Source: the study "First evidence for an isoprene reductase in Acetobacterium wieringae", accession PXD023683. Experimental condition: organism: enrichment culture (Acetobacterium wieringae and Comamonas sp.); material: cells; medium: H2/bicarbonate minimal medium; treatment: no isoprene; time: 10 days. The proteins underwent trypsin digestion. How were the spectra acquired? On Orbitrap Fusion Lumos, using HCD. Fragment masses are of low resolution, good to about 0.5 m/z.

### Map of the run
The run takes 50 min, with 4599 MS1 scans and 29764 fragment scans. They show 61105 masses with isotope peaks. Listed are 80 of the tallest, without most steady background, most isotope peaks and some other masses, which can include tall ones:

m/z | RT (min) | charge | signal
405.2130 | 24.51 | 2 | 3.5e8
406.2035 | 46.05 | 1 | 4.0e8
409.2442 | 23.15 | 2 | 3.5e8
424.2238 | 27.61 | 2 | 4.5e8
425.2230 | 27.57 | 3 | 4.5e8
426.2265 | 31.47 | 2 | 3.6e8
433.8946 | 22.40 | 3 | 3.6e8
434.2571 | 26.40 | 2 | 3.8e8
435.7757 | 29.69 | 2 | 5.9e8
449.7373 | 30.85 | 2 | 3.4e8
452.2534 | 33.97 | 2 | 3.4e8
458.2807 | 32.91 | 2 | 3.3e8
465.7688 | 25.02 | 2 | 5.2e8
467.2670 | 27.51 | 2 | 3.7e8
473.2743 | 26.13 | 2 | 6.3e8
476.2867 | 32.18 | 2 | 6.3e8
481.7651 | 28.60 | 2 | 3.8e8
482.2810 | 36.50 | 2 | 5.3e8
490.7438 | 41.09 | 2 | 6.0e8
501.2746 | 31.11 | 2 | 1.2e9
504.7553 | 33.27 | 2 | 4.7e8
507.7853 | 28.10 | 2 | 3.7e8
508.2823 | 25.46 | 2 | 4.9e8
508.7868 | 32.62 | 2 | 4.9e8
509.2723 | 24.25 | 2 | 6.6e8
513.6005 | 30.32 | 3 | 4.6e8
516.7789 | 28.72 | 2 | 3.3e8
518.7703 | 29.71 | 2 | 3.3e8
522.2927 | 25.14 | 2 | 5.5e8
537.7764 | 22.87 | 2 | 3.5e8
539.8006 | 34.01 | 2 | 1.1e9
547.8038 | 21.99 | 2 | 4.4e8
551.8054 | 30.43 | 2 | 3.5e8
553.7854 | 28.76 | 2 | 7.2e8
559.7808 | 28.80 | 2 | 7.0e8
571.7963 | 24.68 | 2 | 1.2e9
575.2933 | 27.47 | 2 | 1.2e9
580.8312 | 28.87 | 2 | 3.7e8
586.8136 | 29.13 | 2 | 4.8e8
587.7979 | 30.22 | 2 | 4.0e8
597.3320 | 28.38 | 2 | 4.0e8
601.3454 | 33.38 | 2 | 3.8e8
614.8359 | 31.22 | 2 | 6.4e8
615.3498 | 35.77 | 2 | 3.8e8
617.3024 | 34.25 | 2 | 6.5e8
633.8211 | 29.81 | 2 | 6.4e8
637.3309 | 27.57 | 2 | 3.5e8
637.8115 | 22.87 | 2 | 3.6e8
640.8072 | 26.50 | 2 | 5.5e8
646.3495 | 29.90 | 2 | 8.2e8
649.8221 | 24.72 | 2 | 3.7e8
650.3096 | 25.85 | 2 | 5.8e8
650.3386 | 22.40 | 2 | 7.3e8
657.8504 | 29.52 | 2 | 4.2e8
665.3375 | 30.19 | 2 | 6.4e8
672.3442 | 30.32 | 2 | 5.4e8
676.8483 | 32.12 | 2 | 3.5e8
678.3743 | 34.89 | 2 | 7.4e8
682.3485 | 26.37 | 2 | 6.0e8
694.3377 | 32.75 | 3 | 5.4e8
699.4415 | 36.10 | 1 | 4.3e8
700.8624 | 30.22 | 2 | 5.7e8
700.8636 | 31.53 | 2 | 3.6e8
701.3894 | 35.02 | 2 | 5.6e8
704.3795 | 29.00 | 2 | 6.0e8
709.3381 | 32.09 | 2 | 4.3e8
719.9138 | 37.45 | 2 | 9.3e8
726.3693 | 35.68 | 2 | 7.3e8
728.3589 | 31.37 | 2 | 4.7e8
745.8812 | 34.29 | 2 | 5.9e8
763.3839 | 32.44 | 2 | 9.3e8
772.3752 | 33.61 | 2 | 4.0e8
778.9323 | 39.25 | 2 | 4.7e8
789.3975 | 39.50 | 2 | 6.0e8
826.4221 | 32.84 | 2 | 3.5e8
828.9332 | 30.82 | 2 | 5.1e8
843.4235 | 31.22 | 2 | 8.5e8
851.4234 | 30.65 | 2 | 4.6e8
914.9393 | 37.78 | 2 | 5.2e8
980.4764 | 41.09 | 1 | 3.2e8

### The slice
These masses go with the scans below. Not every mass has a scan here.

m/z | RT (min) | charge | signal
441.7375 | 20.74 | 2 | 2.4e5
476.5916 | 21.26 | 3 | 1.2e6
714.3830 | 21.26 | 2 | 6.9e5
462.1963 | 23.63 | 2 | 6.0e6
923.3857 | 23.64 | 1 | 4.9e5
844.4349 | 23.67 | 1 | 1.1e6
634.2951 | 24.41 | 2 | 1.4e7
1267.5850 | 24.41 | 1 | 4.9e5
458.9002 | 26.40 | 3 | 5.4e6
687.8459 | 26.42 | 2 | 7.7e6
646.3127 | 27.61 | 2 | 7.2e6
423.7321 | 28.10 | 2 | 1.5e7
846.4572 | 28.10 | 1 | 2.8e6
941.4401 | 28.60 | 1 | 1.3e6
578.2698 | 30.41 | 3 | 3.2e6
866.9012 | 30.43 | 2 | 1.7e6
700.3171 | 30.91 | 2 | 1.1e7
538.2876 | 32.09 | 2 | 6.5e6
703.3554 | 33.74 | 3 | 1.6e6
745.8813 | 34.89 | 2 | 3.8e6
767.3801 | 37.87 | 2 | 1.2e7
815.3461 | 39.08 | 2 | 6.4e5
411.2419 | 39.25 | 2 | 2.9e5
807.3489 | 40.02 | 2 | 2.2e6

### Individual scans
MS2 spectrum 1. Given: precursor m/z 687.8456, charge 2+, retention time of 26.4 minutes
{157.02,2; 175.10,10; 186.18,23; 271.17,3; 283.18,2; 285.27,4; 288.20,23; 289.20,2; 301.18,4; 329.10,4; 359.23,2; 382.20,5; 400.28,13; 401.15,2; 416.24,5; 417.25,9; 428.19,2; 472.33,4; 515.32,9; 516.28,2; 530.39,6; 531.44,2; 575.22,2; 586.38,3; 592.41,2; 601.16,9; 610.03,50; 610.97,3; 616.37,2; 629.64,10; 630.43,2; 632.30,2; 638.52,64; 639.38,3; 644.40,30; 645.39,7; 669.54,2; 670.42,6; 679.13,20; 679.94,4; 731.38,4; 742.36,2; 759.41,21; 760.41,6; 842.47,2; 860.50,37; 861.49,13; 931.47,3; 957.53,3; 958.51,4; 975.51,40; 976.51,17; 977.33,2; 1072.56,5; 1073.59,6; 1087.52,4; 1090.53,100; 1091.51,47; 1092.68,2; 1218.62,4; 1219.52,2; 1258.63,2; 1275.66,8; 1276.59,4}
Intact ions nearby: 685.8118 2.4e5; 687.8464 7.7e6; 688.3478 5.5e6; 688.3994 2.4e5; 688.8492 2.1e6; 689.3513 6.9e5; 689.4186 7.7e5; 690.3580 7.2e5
What each peak is:
175.10 y1+ +R
288.20 y2+ +I
417.25 y3+ +E
530.39 y4+ +L
644.40 y5+ +N
759.41 y6+ +D
860.50 y7+ +T
975.51 y8+ +D
1090.53 y9+ +D
1218.62 y10+ +K
610.03 y10++
1275.66 y11+ +G
638.52 y11++
285.27 b3+ +VGK
400.28 b4+ +D
515.32 b5+ +D
616.37 b6+ +T
731.38 b7+ +D
1087.52 b10+ +NLE
271.17 y2-NH3+
742.36 y6-NH3+
842.47 y7-H2O+
957.53 y8-H2O+
1072.56 y9-H2O+
1073.59 y9-NH3+
1258.63 y11-NH3+
382.20 b4-H2O+
601.16 b11++ or y10-H2O++
679.13 p-H2O++
401.15 b4+ 13C
516.28 b5+ 13C
531.44 y4+ 13C
645.39 y5+ 13C
760.41 y6+ 13C
861.49 y7+ 13C
976.51 y8+ 13C
1091.51 y9+ 13C
1219.52 y10+ 13C
1276.59 y11+ 13C
Top candidate: VGKDDTDNLEIR
Confidence: 99%

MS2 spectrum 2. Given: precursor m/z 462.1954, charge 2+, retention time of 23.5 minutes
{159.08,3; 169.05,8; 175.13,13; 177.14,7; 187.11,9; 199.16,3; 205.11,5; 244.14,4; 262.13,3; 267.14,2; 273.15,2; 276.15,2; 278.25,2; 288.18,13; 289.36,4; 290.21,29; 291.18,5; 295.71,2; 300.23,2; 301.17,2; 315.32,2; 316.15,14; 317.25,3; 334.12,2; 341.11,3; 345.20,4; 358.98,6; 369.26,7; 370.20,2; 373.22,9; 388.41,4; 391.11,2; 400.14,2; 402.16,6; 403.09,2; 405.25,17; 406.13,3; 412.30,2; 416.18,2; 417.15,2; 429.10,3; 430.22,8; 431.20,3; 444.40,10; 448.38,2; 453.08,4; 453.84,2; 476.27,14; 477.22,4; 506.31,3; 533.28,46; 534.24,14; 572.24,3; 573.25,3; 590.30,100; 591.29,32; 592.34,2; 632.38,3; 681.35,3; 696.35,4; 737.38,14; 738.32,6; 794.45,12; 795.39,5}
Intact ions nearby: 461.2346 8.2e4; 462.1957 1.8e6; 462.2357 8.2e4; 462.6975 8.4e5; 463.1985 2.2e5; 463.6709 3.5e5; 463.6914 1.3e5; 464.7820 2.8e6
What each peak is:
175.13 y1+ +R
290.21 y2+ +D
405.25 y3+ +D
476.27 y4+ +A
533.28 y5+ +G
267.14 y5++
590.30 y6+ +G
737.38 y7+ +F
369.26 y7++
794.45 y8+ +G
187.11 b2+ +EG
448.38 b5+ +FGG
273.15 y2-NH3+
572.24 y6-H2O+
573.25 y6-NH3+
169.05 b2-H2O+
316.15 b3-H2O+
373.22 b4-H2O+
430.22 b5-H2O+
159.08 a2+
406.13 y3+ 13C
431.20 b5-H2O+ 13C
477.22 y4+ 13C
534.24 y5+ 13C
591.29 y6+ 13C
738.32 y7+ 13C
795.39 y8+ 13C
Top candidate: EGFGGADDR
Confidence: 99%

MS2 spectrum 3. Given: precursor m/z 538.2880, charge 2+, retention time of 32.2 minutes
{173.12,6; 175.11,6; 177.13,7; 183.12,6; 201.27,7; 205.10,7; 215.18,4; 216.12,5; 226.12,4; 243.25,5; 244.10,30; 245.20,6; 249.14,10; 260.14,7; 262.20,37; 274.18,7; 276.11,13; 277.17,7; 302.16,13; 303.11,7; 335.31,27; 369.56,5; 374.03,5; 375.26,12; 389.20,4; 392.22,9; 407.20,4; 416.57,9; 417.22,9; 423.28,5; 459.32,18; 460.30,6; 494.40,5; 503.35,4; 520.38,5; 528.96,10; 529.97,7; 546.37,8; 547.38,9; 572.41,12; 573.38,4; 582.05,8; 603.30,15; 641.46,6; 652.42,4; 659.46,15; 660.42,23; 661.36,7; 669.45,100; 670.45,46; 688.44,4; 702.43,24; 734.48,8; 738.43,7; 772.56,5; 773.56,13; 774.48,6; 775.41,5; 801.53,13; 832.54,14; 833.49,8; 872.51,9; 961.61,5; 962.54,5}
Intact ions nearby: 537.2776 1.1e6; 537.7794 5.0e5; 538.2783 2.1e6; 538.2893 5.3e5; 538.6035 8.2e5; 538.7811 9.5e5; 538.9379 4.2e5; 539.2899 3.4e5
What each peak is: nothing assigned
Top candidate: unassigned

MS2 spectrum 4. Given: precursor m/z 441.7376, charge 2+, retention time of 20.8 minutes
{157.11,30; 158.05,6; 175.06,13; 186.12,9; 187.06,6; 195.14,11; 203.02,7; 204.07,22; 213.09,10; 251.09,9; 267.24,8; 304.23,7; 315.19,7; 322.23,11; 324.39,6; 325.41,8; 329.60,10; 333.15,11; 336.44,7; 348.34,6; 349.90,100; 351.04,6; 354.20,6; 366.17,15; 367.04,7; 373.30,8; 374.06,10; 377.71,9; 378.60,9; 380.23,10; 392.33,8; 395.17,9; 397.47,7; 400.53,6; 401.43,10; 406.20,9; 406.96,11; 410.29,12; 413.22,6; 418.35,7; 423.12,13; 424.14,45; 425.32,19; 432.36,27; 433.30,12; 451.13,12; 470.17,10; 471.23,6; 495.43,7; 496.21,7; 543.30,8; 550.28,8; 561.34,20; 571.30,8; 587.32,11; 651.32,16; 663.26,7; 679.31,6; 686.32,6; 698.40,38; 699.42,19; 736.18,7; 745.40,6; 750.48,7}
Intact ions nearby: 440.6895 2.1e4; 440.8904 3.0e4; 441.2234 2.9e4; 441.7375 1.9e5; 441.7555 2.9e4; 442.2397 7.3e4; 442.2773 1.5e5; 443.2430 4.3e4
What each peak is:
204.07 y2+ +GK
333.15 y3+ +E
432.36 y4+ +V
561.34 y5+ +E
698.40 y6+ +H
349.90 y6++
322.23 b3+ +ALH
451.13 b4+ +E
550.28 b5+ +V
679.31 b6+ +E
186.12 y2-H2O+
315.19 y3-H2O+
543.30 y5-H2O+
304.23 b3-H2O+
157.11 a2+
699.42 y6+ 13C
Top candidate: ALHEVEGK
Confidence: 99%

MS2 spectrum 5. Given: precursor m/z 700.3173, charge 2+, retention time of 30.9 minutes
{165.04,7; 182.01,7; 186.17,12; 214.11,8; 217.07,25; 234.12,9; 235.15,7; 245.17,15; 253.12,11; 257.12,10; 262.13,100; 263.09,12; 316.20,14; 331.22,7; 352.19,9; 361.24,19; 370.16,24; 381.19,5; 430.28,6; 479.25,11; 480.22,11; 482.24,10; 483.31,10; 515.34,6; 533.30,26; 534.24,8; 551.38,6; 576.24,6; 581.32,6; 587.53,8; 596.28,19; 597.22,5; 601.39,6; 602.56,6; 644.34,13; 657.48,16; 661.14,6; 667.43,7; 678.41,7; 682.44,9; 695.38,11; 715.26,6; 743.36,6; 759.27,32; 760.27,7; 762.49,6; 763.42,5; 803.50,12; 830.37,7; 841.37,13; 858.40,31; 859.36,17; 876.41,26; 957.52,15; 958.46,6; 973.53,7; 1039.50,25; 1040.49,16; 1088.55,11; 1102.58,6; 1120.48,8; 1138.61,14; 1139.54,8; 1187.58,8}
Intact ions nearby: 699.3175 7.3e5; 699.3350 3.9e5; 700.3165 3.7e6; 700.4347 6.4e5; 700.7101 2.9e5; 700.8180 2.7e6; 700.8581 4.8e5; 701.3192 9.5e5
What each peak is:
182.01 y1+ +Y
533.30 y4+ +HDV
331.22 y5++ +Q
762.49 y6+ +T
876.41 y7+ +N
1039.50 y8+ +Y
1138.61 y9+ +V
262.13 b2+ +FN
361.24 b3+ +V
515.34 y4-H2O+
644.34 y5-NH3+
858.40 y7-H2O+
245.17 b2-NH3+
1102.58 b9-NH3+
234.12 a2+
534.24 y4+ 13C
1040.49 y8+ 13C
1139.54 y9+ 13C
Top candidate: FNVYNTQHDVY
Confidence: 99%

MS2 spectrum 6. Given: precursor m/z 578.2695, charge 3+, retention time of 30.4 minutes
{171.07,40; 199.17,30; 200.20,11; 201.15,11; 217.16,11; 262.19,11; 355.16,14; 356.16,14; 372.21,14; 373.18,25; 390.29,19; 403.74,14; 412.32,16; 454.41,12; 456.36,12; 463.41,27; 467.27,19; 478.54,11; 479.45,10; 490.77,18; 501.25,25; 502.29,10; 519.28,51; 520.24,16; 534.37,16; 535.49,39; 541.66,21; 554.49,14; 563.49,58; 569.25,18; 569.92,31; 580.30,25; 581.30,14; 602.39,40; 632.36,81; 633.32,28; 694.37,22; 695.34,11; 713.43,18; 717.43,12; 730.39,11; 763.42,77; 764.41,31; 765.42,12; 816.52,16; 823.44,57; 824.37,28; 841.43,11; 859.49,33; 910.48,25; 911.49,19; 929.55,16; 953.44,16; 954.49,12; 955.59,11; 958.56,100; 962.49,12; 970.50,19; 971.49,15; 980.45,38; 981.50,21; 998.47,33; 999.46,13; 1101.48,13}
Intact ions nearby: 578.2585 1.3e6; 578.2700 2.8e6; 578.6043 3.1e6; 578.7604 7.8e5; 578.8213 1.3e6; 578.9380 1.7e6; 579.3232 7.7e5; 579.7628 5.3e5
What each peak is:
262.19 y2+ +DK
390.29 y3+ +Q
519.28 y4+ +E
632.36 y5+ +I
763.42 y6+ +M
910.48 y7+ +F
467.27 b4+
580.30 b5+ +I
694.37 b6+ +N
823.44 b7+ +E
412.32 b7++
970.50 b8+ +F
1101.48 b9+ +M
372.21 y3-H2O+
373.18 y3-NH3+
501.25 y4-H2O+
633.32 y5+ 13C
695.34 b6+ 13C
764.41 y6+ 13C
824.37 b7+ 13C
971.49 b8+ 13C
Top candidate: NTHNINEFMIEQDK
Confidence: 99%

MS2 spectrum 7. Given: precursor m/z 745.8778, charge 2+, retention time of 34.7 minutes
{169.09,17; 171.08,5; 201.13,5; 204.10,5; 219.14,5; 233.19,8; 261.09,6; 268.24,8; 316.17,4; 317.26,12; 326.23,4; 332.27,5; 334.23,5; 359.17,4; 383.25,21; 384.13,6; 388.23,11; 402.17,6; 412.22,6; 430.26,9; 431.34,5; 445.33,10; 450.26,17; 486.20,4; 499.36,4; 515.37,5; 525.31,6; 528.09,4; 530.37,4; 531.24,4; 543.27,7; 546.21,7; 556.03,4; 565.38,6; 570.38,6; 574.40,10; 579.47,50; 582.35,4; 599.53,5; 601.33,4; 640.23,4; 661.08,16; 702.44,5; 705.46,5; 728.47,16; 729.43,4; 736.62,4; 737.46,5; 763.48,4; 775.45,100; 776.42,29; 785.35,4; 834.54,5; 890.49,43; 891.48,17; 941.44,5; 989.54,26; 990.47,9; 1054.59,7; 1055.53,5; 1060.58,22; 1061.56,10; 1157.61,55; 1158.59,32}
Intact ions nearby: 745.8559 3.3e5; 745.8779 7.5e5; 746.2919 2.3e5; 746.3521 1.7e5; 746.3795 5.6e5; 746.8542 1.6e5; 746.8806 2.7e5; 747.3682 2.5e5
What each peak is:
450.26 y4+
565.38 y5+ +D
775.45 y7+ +PL
388.23 y7++
890.49 y8+ +D
989.54 y9+ +V
1060.58 y10+ +A
1157.61 y11+ +P
579.47 y11++
661.08 y12++ +Y
171.08 b2+ +GI
334.23 b3+ +Y
601.33 b6+ +PAV
316.17 b3-H2O+
776.42 y7+ 13C
891.48 y8+ 13C
990.47 y9+ 13C
1061.56 y10+ 13C
1158.59 y11+ 13C
Top candidate: GIYPAVDPLDSTSR
Confidence: 99%

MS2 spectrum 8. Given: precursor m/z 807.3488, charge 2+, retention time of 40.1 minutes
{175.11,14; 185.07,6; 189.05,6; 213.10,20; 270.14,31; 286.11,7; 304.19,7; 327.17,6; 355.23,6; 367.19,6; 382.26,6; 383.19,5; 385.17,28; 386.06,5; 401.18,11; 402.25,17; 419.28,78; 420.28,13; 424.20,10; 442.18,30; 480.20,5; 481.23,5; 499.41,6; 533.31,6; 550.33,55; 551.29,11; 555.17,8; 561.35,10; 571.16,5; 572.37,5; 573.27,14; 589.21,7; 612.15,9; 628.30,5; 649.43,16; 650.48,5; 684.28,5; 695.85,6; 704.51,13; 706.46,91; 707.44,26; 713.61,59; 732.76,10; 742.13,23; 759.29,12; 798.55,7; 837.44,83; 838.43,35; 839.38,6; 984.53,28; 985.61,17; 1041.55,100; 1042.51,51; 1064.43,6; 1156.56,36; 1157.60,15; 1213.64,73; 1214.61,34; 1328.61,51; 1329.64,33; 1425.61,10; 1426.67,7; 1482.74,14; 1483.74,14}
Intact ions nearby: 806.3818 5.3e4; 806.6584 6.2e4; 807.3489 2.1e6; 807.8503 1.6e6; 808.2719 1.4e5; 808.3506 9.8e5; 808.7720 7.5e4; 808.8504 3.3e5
What each peak is:
175.11 y1+ +R
419.28 y3+ +PF
550.33 y4+ +M
649.43 y5+ +V
706.46 y6+ +G
837.44 y7+ +M
984.53 y8+ +F
1041.55 y9+ +G
1156.56 y10+ +D
1213.64 y11+ +G
1328.61 y12+ +D
1425.61 y13+ +P
713.61 y13++
1482.74 y14+ +G
742.13 y14++
189.05 b2+ +MG
286.11 b3+ +P
401.18 b4+ +D
573.27 b6+ +GD
1064.43 b11+
304.19 y2-H2O+
402.25 y3-NH3+
533.31 y4-NH3+
704.51 y13-H2O++
555.17 b6-H2O+
612.15 b7-H2O+
759.29 b8-H2O+
798.55 p-H2O++
420.28 y3+ 13C
551.29 y4+ 13C
650.48 y5+ 13C
707.44 y6+ 13C
838.43 y7+ 13C
985.61 y8+ 13C
1042.51 y9+ 13C
1157.60 y10+ 13C
1214.61 y11+ 13C
1329.64 y12+ 13C
1426.67 y13+ 13C
1483.74 y14+ 13C
Top candidate: MGPDGDGFMGVMPFR
Confidence: 99%

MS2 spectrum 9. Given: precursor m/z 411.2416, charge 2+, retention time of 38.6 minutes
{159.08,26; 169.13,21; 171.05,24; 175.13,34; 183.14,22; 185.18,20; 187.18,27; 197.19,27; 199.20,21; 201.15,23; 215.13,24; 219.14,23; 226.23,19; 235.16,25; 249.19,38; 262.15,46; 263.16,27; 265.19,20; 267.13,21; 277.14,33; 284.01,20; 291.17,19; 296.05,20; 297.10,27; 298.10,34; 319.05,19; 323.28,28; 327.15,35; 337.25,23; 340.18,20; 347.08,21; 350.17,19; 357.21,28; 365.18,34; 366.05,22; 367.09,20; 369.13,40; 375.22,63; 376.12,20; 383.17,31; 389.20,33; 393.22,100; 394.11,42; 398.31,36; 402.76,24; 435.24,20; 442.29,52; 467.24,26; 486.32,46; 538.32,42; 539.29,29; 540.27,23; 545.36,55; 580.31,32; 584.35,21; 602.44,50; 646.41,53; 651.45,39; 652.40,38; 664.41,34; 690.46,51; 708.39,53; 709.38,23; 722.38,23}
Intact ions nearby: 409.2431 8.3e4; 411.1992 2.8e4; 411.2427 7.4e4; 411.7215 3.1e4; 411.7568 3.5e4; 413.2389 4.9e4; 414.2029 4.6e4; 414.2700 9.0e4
What each peak is: nothing assigned
Top candidate: none found

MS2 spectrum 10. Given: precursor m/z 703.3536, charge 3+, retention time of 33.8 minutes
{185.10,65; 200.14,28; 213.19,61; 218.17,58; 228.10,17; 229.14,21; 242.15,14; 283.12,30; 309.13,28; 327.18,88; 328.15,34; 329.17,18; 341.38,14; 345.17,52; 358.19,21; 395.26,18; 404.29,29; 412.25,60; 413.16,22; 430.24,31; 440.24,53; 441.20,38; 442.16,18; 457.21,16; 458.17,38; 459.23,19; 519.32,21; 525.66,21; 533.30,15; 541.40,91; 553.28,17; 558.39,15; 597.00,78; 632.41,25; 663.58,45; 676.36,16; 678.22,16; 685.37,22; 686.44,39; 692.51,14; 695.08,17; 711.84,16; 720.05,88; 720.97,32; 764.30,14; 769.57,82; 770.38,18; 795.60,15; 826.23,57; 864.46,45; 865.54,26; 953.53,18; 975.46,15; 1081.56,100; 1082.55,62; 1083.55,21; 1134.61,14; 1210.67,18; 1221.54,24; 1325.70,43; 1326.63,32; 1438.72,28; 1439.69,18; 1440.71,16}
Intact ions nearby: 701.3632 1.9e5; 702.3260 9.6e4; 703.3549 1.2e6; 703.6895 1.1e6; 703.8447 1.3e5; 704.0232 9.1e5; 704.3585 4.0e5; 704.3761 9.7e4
What each peak is:
218.17 y2+ +AK
404.29 y4+ +AD
519.32 y5+ +D
632.41 y6+ +L
1081.56 y10+
541.40 y10++
1210.67 y11+ +E
1325.70 y12+ +D
663.58 y12++
1438.72 y13+ +L
720.05 y13++
769.57 y14++ +V
826.23 y15++ +L
345.17 b3+ +ETN
458.17 b4+ +I
795.60 b14++
200.14 y2-H2O+
327.18 b3-H2O+
440.24 b4-H2O+
553.28 b5-H2O+
1082.55 y10+ 13C
1326.63 y12+ 13C
1439.69 y13+ 13C
Top candidate: ETNILVLDEPTNHLDADAK
Confidence: 99%

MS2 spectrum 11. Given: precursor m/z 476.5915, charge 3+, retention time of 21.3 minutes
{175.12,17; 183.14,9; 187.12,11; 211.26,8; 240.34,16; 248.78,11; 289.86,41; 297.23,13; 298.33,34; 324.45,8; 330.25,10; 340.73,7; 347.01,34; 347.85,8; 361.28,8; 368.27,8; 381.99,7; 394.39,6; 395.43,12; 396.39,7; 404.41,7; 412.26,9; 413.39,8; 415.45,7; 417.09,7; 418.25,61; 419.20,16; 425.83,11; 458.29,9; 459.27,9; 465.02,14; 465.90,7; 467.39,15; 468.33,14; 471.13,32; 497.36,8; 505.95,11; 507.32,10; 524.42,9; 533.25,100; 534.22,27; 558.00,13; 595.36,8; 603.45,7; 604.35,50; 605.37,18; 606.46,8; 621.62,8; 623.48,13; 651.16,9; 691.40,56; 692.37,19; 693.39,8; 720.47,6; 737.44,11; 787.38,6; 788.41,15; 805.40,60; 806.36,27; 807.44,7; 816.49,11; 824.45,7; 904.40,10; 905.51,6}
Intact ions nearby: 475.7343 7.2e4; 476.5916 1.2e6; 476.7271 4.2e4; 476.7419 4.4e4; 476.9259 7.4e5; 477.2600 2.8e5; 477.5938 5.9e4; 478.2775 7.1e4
What each peak is:
175.12 y1+ +R
347.01 y3+ +GD
418.25 y4+ +A
533.25 y5+ +D
604.35 y6+ +A
691.40 y7+ +S
805.40 y8+ +N
904.40 y9+ +V
558.00 y11++ +PI
524.42 b5+
623.48 b6+ +V
737.44 b7+ +N
824.45 b8+ +S
505.95 b10++ +AD
787.38 y8-H2O+
297.23 b3-NH3+
507.32 b5-NH3+
720.47 b7-NH3+
419.20 y4+ 13C
534.22 y5+ 13C
605.37 y6+ 13C
692.37 y7+ 13C
806.36 y8+ 13C
905.51 y9+ 13C
Top candidate: KGKPIVNSADAGDR
Confidence: 99%

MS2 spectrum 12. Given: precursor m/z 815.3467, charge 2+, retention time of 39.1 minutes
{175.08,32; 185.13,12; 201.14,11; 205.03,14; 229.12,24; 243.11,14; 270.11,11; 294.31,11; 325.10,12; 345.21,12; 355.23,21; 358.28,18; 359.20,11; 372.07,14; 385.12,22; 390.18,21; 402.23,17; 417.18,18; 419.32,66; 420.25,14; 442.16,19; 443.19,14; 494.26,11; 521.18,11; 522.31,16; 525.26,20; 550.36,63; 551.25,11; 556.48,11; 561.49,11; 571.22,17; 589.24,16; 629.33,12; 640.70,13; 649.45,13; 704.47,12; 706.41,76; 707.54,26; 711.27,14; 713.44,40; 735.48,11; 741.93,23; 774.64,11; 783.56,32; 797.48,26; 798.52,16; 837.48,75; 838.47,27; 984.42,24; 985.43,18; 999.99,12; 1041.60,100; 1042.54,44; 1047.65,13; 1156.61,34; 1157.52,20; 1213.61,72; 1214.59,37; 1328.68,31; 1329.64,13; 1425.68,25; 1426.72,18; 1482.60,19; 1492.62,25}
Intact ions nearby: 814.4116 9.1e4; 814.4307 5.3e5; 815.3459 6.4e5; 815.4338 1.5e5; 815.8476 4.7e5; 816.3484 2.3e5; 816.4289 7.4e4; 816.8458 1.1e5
Relative to scan 8, the neutral mass is about 16.00 Da heavier. Recurring here: that scan's y9+, y10+, y11+, y12+, y13+, y13++, y14+ and y14++. Moved by the same mass: that scan's b2+ to 205.03, b4+ to 417.18, b6+ to 589.24.
What each peak is:
175.08 y1+ +R
419.32 y3+ +PF
550.36 y4+ +M
649.45 y5+ +V
706.41 y6+ +G
837.48 y7+ +M
984.42 y8+ +F
1041.60 y9+ +G
1156.61 y10+ +D
1213.61 y11+ +G
1328.68 y12+ +D
1425.68 y13+ +P
713.44 y13++
1482.60 y14+ +G
741.93 y14++
205.03 b2+ +M(+15.99)G
417.18 b4+ +PD
589.24 b6+ +GD
402.23 y3-NH3+
571.22 b6-H2O+
420.25 y3+ 13C
551.25 y4+ 13C
707.54 y6+ 13C
838.47 y7+ 13C
985.43 y8+ 13C
1042.54 y9+ 13C
1157.52 y10+ 13C
1214.59 y11+ 13C
1329.64 y12+ 13C
1426.72 y13+ 13C
Top candidate: M(+15.99)GPDGDGFMGVMPFR
Confidence: 99%

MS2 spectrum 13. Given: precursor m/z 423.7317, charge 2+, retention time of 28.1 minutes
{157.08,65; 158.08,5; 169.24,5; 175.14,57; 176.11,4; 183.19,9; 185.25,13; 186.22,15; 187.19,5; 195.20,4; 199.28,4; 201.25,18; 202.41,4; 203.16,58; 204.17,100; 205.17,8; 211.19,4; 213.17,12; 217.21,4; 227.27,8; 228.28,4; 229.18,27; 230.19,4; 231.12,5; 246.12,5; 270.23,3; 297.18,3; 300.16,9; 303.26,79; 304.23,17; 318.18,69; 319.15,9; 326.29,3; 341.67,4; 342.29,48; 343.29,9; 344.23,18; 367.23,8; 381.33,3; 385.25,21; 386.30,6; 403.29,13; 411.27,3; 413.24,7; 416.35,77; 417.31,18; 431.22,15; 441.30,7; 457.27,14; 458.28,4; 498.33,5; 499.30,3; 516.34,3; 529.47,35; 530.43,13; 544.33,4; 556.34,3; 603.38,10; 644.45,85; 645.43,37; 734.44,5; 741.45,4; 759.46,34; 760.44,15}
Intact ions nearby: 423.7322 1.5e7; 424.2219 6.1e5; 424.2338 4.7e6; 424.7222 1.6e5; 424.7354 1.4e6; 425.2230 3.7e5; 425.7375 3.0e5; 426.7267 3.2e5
What each peak is:
204.17 y2+ +GK
303.26 y3+ +V
416.35 y4+ +L
529.47 y5+ +I
644.45 y6+ +D
759.46 y7+ +D
203.16 b2+ +SD
318.18 b3+ +D
431.22 b4+ +I
544.33 b5+ +L
186.22 y2-H2O+
741.45 y7-H2O+
185.25 b2-H2O+
300.16 b3-H2O+
413.24 b4-H2O+
175.14 a2+
516.34 a5+
417.31 y4+ 13C
530.43 y5+ 13C
645.43 y6+ 13C
760.44 y7+ 13C
Top candidate: SDDILVGK
Confidence: 99%

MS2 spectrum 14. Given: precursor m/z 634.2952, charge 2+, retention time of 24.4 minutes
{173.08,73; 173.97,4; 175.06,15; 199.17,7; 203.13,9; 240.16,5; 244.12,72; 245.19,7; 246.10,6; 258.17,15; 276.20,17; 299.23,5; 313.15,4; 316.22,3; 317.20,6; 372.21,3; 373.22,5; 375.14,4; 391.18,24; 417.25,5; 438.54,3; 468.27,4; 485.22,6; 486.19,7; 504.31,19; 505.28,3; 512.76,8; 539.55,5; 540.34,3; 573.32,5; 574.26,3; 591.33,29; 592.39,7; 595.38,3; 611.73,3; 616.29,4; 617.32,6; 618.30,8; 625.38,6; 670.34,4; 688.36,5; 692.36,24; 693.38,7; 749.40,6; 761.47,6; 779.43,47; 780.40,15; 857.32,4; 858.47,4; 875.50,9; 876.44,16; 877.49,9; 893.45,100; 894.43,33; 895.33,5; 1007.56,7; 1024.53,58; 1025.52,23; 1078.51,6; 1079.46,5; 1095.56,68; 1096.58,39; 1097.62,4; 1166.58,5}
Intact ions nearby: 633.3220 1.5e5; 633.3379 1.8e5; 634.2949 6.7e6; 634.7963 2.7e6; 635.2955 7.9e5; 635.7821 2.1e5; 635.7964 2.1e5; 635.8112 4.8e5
What each peak is:
276.20 y2+ +EK
391.18 y3+ +D
504.31 y4+ +I
591.33 y5+ +S
692.36 y6+ +T
779.43 y7+ +S
893.45 y8+ +N
1024.53 y9+ +M
512.76 y9++
1095.56 y10+ +A
1166.58 y11+ +A
173.08 b2+ +TA
244.12 b3+ +A
375.14 b4+ +M
877.49 b9+
258.17 y2-H2O+
373.22 y3-H2O+
486.19 y4-H2O+
573.32 y5-H2O+
761.47 y7-H2O+
875.50 y8-H2O+
876.44 y8-NH3+
1007.56 y9-NH3+
1078.51 y10-NH3+
625.38 p-H2O++
505.28 y4+ 13C
592.39 y5+ 13C
693.38 y6+ 13C
780.40 y7+ 13C
894.43 y8+ 13C
1025.52 y9+ 13C
1079.46 y10-NH3+ 13C
1096.58 y10+ 13C
Top candidate: TAAMNSTSIDEK
Confidence: 99%

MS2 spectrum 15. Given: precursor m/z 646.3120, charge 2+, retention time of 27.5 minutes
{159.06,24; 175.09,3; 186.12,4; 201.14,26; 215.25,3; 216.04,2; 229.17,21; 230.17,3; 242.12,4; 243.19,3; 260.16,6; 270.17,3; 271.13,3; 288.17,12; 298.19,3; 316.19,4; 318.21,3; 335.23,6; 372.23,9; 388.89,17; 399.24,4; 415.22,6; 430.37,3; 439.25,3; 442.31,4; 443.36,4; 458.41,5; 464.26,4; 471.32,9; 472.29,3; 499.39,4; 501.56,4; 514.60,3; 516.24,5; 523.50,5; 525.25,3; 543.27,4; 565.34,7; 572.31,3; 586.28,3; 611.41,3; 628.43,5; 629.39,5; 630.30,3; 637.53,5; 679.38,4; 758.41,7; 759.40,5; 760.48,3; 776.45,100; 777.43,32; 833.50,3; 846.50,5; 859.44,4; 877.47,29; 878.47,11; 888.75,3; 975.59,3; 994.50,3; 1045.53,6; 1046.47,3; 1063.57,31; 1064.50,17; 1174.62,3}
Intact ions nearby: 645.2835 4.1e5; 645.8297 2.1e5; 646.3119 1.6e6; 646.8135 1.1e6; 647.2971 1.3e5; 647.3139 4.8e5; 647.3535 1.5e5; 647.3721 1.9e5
What each peak is:
335.23 y3+ +TSK
464.26 y4+ +E
565.34 y5+ +T
679.38 y6+ +N
776.45 y7+ +P
388.89 y7++
877.47 y8+ +T
439.25 y8++
1063.57 y9+ +W
229.17 b2+ +VE
415.22 b3+ +W
516.24 b4+ +T
318.21 y3-NH3+
758.41 y7-H2O+
859.44 y8-H2O+
1045.53 y9-H2O+
1174.62 y10-H2O+
201.14 a2+
159.06 imm. W
777.43 y7+ 13C
878.47 y8+ 13C
1064.50 y9+ 13C
Top candidate: VEWTPNTETSK
Confidence: 99%

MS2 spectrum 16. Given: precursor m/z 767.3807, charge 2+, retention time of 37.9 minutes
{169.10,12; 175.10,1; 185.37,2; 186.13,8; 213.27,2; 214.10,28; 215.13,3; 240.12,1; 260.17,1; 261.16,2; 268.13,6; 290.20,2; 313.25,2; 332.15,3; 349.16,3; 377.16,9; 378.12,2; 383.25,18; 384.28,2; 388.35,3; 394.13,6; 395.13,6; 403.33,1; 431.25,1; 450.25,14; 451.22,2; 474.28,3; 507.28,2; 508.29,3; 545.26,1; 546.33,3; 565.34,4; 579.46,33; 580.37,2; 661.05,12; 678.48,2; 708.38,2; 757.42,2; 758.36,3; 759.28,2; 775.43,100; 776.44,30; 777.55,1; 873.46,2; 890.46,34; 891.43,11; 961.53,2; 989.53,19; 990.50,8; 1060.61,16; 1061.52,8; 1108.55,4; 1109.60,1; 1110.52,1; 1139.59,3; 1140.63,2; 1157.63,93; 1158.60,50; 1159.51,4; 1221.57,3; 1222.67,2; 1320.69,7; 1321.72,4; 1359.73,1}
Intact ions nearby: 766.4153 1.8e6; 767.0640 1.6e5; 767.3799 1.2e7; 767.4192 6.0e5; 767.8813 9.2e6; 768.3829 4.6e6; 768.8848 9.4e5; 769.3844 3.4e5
Relative to scan 7, the neutral mass is about 43.01 Da heavier. The peaks in common include scan 7's y7+, y7++, y8+, y9+, y10+, y11+, y11++ and y12++. Moved by the same mass: scan 7's b2+ to 214.10, b3+ to 377.16.
What each peak is:
450.25 y4+
565.34 y5+ +D
775.43 y7+ +PL
388.35 y7++
890.46 y8+ +D
989.53 y9+ +V
1060.61 y10+ +A
1157.63 y11+ +P
579.46 y11++
1320.69 y12+ +Y
661.05 y12++
214.10 b2+ +(+43.01)-GI
377.16 b3+ +Y
474.28 b4+ +P
545.26 b5+ +A
757.42 y7-H2O+
1139.59 y11-H2O+
186.13 a2+
349.16 a3+
378.12 b3+ 13C
451.22 y4+ 13C
776.44 y7+ 13C
891.43 y8+ 13C
990.50 y9+ 13C
1061.52 y10+ 13C
1158.60 y11+ 13C
1321.72 y12+ 13C
Top candidate: (+43.01)-GIYPAVDPLDSTSR
Confidence: 85%

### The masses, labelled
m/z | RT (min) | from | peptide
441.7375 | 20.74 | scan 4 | ALHEVEGK
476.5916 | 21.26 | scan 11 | KGKPIVNSADAGDR
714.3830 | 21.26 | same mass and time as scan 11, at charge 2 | KGKPIVNSADAGDR
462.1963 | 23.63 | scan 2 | EGFGGADDR
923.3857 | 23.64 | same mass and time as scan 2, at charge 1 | EGFGGADDR
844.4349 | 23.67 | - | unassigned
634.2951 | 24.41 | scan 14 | TAAMNSTSIDEK
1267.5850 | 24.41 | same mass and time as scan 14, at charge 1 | TAAMNSTSIDEK
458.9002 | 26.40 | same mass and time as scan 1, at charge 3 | VGKDDTDNLEIR
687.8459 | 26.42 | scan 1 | VGKDDTDNLEIR
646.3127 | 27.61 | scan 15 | VEWTPNTETSK
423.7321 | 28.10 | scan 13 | SDDILVGK
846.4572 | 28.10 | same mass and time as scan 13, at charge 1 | SDDILVGK
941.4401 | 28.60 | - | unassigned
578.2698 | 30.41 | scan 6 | NTHNINEFMIEQDK
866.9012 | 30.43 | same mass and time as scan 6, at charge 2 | NTHNINEFMIEQDK
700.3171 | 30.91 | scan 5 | FNVYNTQHDVY
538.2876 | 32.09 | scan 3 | unassigned
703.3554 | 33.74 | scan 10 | ETNILVLDEPTNHLDADAK
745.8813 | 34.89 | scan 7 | GIYPAVDPLDSTSR
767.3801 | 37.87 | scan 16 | (+43.01)-GIYPAVDPLDSTSR
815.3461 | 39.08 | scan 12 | M(+15.99)GPDGDGFMGVMPFR
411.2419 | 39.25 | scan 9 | unassigned
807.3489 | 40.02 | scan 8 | MGPDGDGFMGVMPFR